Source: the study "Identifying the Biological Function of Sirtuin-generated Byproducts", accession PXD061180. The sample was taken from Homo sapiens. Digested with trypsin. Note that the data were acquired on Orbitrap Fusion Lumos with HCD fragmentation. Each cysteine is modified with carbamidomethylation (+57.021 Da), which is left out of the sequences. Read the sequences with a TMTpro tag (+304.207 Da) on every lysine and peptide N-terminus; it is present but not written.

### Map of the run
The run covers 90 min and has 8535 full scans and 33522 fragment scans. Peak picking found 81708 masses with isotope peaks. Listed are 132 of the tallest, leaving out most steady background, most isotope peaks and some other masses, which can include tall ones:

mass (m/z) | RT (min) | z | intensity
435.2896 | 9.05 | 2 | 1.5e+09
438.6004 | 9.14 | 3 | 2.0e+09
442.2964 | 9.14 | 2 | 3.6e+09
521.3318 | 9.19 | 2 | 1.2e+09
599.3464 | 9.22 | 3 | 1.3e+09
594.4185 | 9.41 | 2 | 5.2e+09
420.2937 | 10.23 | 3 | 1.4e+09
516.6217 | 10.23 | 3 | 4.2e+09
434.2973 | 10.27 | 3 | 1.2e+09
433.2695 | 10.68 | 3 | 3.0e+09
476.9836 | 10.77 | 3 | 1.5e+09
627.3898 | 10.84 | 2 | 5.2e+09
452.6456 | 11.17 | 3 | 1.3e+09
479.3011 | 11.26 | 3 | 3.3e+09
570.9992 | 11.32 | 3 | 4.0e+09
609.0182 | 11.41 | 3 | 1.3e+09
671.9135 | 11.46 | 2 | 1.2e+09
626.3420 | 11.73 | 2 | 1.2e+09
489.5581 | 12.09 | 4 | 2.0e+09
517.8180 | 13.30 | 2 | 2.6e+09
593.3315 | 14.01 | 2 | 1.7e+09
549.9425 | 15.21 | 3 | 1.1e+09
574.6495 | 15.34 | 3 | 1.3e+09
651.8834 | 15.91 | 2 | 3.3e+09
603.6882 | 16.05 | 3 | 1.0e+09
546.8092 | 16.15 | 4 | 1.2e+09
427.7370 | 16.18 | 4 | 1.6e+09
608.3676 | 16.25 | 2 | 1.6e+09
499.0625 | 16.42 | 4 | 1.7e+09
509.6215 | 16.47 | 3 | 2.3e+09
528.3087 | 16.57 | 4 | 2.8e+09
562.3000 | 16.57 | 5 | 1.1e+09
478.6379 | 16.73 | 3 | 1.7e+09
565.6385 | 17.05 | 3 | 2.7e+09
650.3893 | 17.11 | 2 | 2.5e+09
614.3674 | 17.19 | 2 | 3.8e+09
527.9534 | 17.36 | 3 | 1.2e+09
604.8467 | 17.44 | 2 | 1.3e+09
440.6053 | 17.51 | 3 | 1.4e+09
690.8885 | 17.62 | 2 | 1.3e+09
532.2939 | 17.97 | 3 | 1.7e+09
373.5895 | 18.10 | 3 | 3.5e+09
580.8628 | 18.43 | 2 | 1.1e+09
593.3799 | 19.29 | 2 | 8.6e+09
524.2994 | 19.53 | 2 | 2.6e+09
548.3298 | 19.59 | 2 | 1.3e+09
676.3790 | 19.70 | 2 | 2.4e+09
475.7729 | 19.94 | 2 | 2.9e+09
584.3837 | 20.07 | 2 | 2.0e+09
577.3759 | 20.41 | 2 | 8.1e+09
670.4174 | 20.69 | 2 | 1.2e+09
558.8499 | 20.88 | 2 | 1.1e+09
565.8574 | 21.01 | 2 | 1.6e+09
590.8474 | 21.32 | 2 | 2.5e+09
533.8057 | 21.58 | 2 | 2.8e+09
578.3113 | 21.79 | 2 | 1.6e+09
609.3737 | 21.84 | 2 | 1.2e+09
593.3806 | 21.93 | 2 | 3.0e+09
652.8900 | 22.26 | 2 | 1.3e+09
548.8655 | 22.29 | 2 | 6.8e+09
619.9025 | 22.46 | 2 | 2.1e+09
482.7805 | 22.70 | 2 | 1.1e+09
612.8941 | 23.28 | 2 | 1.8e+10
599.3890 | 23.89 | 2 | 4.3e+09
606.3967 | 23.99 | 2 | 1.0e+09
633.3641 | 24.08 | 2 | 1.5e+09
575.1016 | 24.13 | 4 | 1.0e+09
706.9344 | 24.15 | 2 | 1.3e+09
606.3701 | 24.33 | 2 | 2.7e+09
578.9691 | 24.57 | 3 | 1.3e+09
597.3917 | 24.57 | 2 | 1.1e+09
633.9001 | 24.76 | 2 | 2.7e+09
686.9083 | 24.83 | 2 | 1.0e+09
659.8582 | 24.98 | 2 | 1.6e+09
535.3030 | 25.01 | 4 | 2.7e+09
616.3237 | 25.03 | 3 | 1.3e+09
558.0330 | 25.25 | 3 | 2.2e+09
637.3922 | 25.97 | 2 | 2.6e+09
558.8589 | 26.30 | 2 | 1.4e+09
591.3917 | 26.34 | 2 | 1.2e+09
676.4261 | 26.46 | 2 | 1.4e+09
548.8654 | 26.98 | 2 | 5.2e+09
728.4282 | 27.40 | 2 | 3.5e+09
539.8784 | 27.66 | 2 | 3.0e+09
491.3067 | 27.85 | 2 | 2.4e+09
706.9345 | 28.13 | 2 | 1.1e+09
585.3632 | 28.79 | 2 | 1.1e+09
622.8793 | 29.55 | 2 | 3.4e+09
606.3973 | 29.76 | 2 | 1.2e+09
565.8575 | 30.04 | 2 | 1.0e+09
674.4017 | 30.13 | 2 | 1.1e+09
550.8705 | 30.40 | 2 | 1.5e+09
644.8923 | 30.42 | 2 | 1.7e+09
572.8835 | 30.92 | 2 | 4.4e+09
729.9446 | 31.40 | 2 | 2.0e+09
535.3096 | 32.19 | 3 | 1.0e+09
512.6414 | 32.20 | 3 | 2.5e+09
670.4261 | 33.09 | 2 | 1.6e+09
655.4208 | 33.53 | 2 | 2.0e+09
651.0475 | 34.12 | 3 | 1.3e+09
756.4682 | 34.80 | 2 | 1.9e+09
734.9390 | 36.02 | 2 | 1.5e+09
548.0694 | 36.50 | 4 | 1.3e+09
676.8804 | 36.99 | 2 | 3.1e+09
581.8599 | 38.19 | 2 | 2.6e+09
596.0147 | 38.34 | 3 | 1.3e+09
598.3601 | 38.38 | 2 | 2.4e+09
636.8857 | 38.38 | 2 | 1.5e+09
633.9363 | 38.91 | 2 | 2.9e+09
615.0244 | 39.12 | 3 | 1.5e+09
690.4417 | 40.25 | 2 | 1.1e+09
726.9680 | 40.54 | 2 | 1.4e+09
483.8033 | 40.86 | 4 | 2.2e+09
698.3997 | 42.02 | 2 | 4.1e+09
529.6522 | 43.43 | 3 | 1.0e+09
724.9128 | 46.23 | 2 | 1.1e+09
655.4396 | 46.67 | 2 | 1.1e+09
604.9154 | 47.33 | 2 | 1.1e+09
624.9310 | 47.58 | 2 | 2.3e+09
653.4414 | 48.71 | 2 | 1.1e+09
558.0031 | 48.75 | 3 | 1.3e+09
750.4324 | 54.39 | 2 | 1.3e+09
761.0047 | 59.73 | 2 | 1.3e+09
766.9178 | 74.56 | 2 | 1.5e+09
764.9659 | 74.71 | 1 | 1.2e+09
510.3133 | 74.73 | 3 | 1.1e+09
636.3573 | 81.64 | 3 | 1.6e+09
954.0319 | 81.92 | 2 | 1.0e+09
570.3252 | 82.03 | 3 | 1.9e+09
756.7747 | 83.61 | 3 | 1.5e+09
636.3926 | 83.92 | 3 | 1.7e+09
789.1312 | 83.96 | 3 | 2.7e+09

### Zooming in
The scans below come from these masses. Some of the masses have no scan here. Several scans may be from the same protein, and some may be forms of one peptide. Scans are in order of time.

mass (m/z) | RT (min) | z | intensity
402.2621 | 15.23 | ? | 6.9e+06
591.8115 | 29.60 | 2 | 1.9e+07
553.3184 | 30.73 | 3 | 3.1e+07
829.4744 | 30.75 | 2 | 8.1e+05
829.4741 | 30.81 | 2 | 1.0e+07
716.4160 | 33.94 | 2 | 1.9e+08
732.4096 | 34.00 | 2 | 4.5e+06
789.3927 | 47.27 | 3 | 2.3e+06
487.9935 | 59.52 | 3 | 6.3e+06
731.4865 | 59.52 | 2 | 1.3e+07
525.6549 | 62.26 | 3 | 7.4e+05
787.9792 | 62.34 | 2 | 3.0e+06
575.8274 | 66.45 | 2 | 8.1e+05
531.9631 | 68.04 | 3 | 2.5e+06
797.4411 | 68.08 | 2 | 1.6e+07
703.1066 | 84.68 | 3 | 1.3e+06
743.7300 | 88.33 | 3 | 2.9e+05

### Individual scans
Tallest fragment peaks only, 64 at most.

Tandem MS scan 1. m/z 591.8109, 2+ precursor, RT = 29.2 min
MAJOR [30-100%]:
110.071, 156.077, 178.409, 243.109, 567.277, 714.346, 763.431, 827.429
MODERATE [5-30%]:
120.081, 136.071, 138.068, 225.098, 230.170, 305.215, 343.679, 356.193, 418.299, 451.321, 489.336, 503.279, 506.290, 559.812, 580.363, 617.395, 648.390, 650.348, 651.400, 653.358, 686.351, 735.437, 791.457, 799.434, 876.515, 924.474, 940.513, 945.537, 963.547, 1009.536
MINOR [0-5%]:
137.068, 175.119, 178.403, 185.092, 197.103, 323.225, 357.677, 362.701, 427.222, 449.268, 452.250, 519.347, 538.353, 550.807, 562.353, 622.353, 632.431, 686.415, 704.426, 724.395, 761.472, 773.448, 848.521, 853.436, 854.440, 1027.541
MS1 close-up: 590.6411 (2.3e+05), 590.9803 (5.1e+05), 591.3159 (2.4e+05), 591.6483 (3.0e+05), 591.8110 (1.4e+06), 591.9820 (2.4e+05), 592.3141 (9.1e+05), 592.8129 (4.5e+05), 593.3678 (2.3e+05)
Candidates:
1. M[Oxidation]DFILSH - 99%
Source protein: UDP-glucose:glycoprotein glucosyltransferase 1 (UGGT1, Q9NYU2)
Peak assignments: 110.07 immonium H, 120.08 immonium F, 138.07 y1-H2O, 156.08 y1, 225.10 y2-H2O, 243.11 y2, 305.22 cleaved tag, 356.19 y3, 452.25 b1, 503.28 b2-CH4SO, 559.81 prec-CH4SO^2+, 567.28 b2, 650.35 b3-CH4SO, 686.35 a3, 714.35 b3, 763.43 b4-CH4SO, 799.43 a4, 827.43 b4, 876.52 b5-CH4SO, 940.51 b5, 963.55 b6-CH4SO, 1009.54 b6-H2O, 1027.54 b6

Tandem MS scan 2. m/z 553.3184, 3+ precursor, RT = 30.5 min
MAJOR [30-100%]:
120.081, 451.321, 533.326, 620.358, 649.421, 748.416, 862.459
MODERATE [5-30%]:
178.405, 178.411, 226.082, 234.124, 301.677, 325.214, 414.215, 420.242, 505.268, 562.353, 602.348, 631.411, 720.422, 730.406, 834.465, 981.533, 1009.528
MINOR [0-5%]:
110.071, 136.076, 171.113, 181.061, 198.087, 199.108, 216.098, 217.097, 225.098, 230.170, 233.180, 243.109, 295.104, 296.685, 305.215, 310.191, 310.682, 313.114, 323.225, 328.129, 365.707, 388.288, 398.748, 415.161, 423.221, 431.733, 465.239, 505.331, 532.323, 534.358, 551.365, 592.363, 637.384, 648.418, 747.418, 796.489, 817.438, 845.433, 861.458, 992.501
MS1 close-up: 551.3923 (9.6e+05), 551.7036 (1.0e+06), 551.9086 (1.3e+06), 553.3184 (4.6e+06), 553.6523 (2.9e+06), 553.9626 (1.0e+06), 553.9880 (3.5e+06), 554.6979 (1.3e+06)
Candidates:
1. DLSQNFPTK - 99%
Source protein: UDP-glucose:glycoprotein glucosyltransferase 1 (UGGT1, Q9NYU2)
Peak assignments: 120.08 immonium F, 171.11 int(PT-CO), 198.09 int(SQ-H2O), 199.11 int(PT), 216.10 int(SQ), 243.11 int(QN), 305.22 cleaved tag, 325.21 y3^2+, 398.75 y4^2+, 420.24 b1, 451.32 y1, 505.33 a2, 533.33 b2, 534.36 y2-H2O, 592.36 a3, 602.35 b3-H2O, 620.36 b3, 631.41 y3-H2O, 649.42 y3, 720.42 a4, 730.41 b4-H2O, 748.42 b4, 796.49 y4, 834.47 a5, 845.43 b5-NH3, 862.46 b5, 981.53 a6, 992.50 b6-NH3, 1009.53 b6

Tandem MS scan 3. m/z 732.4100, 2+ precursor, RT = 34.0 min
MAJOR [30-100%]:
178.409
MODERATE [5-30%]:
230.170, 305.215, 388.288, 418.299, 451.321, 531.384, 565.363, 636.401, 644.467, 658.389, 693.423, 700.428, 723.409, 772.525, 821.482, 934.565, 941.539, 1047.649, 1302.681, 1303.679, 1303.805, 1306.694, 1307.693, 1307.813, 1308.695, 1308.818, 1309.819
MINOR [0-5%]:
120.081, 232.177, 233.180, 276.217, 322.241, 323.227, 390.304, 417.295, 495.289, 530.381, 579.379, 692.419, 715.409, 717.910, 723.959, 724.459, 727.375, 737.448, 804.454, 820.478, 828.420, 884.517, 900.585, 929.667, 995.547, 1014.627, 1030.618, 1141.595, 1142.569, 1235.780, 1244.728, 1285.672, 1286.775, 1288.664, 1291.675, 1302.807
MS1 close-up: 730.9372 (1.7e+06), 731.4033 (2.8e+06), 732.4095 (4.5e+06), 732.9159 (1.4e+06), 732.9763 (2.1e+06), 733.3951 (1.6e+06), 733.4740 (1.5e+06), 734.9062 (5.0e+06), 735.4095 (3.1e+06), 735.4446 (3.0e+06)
Candidates:
1. W[Dioxidation]GFTGQK - 40%
Source protein: UDP-glucose:glycoprotein glucosyltransferase 1 (UGGT1, Q9NYU2), if the peptide is right
Peak assignments: 120.08 immonium F, 305.22 cleaved tag, 451.32 y1, 495.29 a1, 579.38 y2, 636.40 y3, 723.41 prec-H2O^2+, 727.38 b3, 737.45 y4, 828.42 b4, 884.52 y5, 941.54 y6

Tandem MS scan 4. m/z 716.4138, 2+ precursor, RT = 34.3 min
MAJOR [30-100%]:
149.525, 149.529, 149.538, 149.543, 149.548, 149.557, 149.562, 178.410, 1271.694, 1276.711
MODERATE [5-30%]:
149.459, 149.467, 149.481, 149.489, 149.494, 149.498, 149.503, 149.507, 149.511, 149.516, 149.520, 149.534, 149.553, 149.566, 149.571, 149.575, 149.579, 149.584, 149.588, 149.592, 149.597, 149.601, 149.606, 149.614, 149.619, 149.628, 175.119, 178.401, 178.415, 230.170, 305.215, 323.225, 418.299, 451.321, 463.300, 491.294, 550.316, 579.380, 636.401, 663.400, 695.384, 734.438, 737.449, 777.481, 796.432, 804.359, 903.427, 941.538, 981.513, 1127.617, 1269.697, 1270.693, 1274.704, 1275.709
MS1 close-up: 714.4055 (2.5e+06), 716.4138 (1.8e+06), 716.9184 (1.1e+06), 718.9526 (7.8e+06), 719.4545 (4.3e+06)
Candidates:
1. WGFTGQK - 90%
Source protein: UDP-glucose:glycoprotein glucosyltransferase 1 (UGGT1, Q9NYU2)
Peak assignments: 305.22 cleaved tag, 451.32 y1, 463.30 a1, 491.29 b1, 579.38 y2, 636.40 y3, 695.38 b3, 737.45 y4, 796.43 b4, 941.54 y6, 981.51 b6

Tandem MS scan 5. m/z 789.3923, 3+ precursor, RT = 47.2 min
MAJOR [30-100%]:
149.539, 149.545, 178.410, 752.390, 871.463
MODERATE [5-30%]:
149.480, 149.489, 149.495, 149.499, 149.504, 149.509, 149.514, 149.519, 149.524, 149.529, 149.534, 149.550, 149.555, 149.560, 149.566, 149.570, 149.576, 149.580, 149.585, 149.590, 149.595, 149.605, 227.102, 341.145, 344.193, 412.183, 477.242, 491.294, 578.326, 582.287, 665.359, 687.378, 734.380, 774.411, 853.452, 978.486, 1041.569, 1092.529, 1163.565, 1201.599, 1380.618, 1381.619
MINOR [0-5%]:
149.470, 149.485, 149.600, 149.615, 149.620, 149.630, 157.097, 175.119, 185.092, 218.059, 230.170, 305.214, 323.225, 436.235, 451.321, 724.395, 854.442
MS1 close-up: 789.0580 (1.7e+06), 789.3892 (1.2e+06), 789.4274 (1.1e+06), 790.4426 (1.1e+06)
Candidates:
1. WSSSPENACGLPSPISTNR as its M+2 isotope - 99%
Source protein: MAP7 domain-containing protein 3 (MAP7D3, Q8IWC1)
Peak assignments: 175.12 y1, 305.21 cleaved tag, 341.15 int(PEN), 344.19 y6^2+, 412.18 int(PENA), 436.24 y8^2+, 477.24 y4, 491.29 b1, 578.33 b2, 665.36 b3, 687.38 y6, 724.40 a4, 734.38 b4-H2O, 752.39 b4, 774.41 y7, 853.45 y8-H2O, 854.44 y8-NH3, 871.46 y8, 978.49 b6, 1041.57 y10, 1092.53 b7, 1163.57 b8, 1201.60 y11, 1380.62 b10, 1381.62 b10 M+1

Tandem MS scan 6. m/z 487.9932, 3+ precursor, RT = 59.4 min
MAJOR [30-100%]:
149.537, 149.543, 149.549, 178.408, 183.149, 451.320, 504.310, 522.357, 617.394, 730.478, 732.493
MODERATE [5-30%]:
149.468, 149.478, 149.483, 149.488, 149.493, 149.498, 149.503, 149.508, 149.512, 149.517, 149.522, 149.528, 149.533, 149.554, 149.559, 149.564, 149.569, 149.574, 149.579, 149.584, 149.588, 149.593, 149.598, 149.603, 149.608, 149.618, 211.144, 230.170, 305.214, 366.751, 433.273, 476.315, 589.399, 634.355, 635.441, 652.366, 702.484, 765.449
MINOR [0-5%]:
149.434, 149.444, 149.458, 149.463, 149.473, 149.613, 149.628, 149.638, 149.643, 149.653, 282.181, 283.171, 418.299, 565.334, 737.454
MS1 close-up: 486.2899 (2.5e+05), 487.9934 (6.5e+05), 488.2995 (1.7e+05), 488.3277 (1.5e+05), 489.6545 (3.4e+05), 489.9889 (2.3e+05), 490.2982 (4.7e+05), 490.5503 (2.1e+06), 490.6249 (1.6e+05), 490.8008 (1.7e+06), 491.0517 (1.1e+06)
Candidates:
1. QALIPIAK - 99%
Source protein: MAP7 domain-containing protein 3 (MAP7D3, Q8IWC1)
Peak assignments: 183.15 int(IP-CO), 211.14 int(IP), 282.18 int(PIA), 305.21 cleaved tag, 366.75 y4^2+, 433.27 b1, 451.32 y1, 476.32 a2, 504.31 b2, 522.36 y2, 589.40 a3, 617.39 b3, 635.44 y3, 702.48 a4, 730.48 b4, 732.49 y4

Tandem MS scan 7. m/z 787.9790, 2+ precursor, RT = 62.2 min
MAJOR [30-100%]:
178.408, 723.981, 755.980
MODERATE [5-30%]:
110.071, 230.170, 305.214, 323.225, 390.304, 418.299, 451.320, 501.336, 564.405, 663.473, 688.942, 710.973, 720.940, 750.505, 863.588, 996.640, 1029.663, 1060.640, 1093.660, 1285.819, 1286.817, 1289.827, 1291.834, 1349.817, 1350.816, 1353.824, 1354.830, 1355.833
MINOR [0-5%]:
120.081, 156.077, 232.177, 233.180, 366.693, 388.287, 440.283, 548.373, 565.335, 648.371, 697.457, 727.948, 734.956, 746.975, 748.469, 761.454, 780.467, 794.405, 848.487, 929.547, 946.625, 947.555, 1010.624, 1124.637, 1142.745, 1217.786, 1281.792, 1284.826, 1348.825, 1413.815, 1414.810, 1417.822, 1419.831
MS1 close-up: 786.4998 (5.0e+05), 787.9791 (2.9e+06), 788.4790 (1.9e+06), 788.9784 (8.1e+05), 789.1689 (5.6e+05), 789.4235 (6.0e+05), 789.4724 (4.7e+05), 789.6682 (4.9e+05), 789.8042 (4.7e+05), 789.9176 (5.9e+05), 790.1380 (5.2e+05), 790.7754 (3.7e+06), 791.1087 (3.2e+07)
Candidates:
1. IM[Oxidation]M[Oxidation]LSVLK - 99%
Source protein: UDP-glucose:glycoprotein glucosyltransferase 1 (UGGT1, Q9NYU2)
Peak assignments: 305.21 cleaved tag, 390.30 a1, 418.30 b1, 451.32 y1, 501.34 b2-CH4SO, 564.41 y2, 565.34 b2, 648.37 b3-CH4SO, 663.47 y3, 750.51 y4, 755.98 prec-CH4SO^2+, 761.45 b4-CH4SO, 848.49 b5-CH4SO, 863.59 y5, 946.63 y6-CH4SO, 947.56 b6-CH4SO, 1010.62 y6, 1060.64 b7-CH4SO, 1093.66 y7-CH4SO, 1124.64 b7

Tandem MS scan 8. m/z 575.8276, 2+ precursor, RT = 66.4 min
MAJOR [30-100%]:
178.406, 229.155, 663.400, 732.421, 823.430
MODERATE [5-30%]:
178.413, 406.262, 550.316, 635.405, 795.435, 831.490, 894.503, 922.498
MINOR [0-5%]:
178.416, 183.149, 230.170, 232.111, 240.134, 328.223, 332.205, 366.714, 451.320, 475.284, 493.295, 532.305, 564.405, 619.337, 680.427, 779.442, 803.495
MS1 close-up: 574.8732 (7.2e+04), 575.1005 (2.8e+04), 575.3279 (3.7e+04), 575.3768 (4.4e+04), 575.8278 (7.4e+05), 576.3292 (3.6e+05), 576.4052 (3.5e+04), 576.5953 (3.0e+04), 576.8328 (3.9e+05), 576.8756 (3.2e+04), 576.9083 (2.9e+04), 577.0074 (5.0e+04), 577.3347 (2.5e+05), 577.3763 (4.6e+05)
Candidates:
1. TSGLCVPL - 99%
Source protein: CD320 antigen (CD320, Q9NPF0)
Peak assignments: 229.16 y2, 328.22 y3, 406.26 b1, 475.28 b2-H2O, 493.30 b2, 532.31 b3-H2O, 550.32 b3, 635.41 a4, 663.40 b4, 795.44 a5, 823.43 b5, 894.50 a6, 922.50 b6

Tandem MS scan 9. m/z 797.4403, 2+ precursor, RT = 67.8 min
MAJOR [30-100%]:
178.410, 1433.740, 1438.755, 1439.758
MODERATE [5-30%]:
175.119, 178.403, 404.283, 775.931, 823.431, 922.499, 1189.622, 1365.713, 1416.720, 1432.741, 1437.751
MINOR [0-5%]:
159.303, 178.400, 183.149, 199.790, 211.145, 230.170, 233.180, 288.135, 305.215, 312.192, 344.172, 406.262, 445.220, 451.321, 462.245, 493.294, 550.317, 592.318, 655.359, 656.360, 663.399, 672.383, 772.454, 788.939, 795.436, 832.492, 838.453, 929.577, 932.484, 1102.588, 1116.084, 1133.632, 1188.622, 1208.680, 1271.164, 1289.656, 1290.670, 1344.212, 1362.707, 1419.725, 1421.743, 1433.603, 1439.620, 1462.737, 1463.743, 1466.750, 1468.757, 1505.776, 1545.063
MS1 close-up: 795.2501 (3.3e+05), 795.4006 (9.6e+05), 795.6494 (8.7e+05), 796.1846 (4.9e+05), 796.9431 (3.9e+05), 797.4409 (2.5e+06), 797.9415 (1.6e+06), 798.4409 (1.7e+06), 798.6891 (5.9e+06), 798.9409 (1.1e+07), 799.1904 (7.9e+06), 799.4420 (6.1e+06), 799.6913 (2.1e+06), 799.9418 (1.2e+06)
Compared with scan 8, this peptide measures about 443.23 Da heavier. Recurring here: that scan's b1, b2, b3, b4, b5 and b6. Moved by the same mass: scan 8's y2 to 672.38 (y5 here).
Candidates:
1. TSGLCVPLTWR - 90%
Source protein: CD320 antigen (CD320, Q9NPF0)
Peak assignments: 175.12 y1, 305.22 cleaved tag, 344.17 y2-NH3, 406.26 b1, 445.22 y3-NH3, 462.25 y3, 493.29 b2, 550.32 b3, 655.36 y5-NH3, 663.40 b4, 672.38 y5, 795.44 a5, 823.43 b5, 922.50 b6, 1188.62 y10

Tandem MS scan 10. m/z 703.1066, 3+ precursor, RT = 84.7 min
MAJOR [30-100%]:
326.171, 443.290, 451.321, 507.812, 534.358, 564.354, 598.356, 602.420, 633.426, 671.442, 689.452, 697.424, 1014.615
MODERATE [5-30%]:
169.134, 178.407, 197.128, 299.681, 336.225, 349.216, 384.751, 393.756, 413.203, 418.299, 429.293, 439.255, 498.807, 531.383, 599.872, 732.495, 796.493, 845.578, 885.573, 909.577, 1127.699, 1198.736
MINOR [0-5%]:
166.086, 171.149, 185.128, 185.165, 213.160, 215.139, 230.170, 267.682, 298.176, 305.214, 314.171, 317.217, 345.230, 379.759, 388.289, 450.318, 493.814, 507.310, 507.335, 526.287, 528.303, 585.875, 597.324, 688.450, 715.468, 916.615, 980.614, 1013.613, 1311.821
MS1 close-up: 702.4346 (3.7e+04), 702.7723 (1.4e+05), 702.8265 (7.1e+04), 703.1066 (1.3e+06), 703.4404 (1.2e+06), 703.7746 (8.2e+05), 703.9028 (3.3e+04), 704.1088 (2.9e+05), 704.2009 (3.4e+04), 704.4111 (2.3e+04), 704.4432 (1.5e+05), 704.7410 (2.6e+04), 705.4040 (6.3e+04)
Candidates:
1. ILASPVELALVVM[Oxidation]K - 99%
Source protein: UDP-glucose:glycoprotein glucosyltransferase 1 (UGGT1, Q9NYU2)
Peak assignments: 169.13 int(PV-CO), 185.13 int(LA), 185.17 int(LV-CO), 197.13 int(PV), 213.16 int(LV), 267.68 y2-CH4SO^2+, 299.68 y2^2+, 305.21 cleaved tag, 314.17 int(ELA), 317.22 y3-CH4SO^2+, 326.17 int(PVE), 349.22 y3^2+, 413.20 int(SPVE), 418.30 b1, 439.26 int(PVEL), 451.32 y1, 531.38 b2, 534.36 y2-CH4SO, 598.36 y2, 602.42 b3, 633.43 y3-CH4SO, 671.44 b4-H2O, 689.45 b4, 697.42 y3, 732.50 y4-CH4SO, 796.49 y4, 845.58 y5-CH4SO, 885.57 b6, 909.58 y5, 916.62 y6-CH4SO, 980.61 y6, 1014.62 b7, 1127.70 b8, 1198.74 b9, 1311.82 b10

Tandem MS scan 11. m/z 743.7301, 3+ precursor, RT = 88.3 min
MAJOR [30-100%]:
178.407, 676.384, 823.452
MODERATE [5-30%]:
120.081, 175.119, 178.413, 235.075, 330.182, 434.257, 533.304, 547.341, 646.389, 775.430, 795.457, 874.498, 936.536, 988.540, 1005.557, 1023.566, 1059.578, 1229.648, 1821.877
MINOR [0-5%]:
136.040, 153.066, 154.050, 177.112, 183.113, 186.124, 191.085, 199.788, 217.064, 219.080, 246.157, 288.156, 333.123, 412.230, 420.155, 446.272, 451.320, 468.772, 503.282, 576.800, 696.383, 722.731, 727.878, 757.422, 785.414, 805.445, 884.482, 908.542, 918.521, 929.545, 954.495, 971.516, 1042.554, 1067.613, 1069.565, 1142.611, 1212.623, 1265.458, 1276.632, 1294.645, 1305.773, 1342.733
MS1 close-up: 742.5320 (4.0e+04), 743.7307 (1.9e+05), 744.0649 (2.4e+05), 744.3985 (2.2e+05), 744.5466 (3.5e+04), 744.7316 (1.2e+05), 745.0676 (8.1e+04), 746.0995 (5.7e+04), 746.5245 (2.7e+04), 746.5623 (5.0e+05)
Candidates:
1. ELEFLSM[Oxidation]ANVELSSLAR - 99%
Source protein: Acidic leucine-rich nuclear phosphoprotein 32 family member E (ANP32E, Q9BTT0)
Peak assignments: 120.08 immonium F, 175.12 y1, 191.09 int(M[Oxidation]A-CO), 217.06 int(SM[Oxidation]-H2O), 219.08 int(M[Oxidation]A), 235.08 int(SM[Oxidation]), 246.16 y2, 288.16 int(LSS), 333.12 int(M[Oxidation]AN), 420.16 int(SM[Oxidation]AN), 434.26 b1, 446.27 y4, 533.30 y5, 547.34 b2, 646.39 y6, 676.38 b3, 757.42 y7-H2O, 775.43 y7, 795.46 a4, 805.45 b4-H2O, 823.45 b4, 874.50 y8, 908.54 a5, 918.52 b5-H2O, 936.54 b5, 971.52 y9-NH3, 988.54 y9, 1005.56 b6-H2O, 1023.57 b6, 1042.55 y10-NH3, 1059.58 y10, 1142.61 y11-CH4SO, 1229.65 y12-CH4SO, 1342.73 y13-CH4SO

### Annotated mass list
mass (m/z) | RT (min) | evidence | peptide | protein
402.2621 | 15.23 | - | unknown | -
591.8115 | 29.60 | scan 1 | M[Oxidation]DFILSH | UGGT1
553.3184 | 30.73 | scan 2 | DLSQNFPTK | UGGT1
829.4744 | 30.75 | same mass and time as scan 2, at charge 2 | DLSQNFPTK | UGGT1
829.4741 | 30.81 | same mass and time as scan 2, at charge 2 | DLSQNFPTK | UGGT1
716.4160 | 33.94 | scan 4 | WGFTGQK | UGGT1
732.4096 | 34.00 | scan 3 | W[Dioxidation]GFTGQK (only a guess) | UGGT1, if the peptide is right
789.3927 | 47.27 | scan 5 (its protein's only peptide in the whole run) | WSSSPENACGLPSPISTNR as its M+2 isotope | MAP7D3 (rests on one peptide)
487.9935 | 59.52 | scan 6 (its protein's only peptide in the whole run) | QALIPIAK | MAP7D3 (rests on one peptide)
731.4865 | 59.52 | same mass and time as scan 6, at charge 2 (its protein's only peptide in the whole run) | QALIPIAK | MAP7D3 (rests on one peptide)
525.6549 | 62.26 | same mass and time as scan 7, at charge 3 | IM[Oxidation]M[Oxidation]LSVLK | UGGT1
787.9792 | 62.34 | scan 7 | IM[Oxidation]M[Oxidation]LSVLK | UGGT1
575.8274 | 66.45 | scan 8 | TSGLCVPL | CD320
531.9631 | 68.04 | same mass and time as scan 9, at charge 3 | TSGLCVPLTWR | CD320
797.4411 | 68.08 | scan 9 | TSGLCVPLTWR | CD320
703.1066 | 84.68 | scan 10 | ILASPVELALVVM[Oxidation]K | UGGT1
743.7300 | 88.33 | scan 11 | ELEFLSM[Oxidation]ANVELSSLAR | ANP32E

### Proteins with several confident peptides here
- Scans 1, 2, 4, 7 and 10: 5 peptides of UDP-glucose:glycoprotein glucosyltransferase 1 (UGGT1, Q9NYU2). These scans cover residues 334-356, 870-876, 1238-1244 and 1273-1280 of its 1555 residues. Scan 3 may belong here too.
- Scans 5 and 6: 2 peptides of MAP7 domain-containing protein 3 (MAP7D3, Q8IWC1). These scans cover residues 478-485 and 497-515 of its 876 residues.
- Scans 8 and 9: 2 peptides of CD320 antigen (CD320, Q9NPF0). These scans cover residues 63-73 of its 282 residues.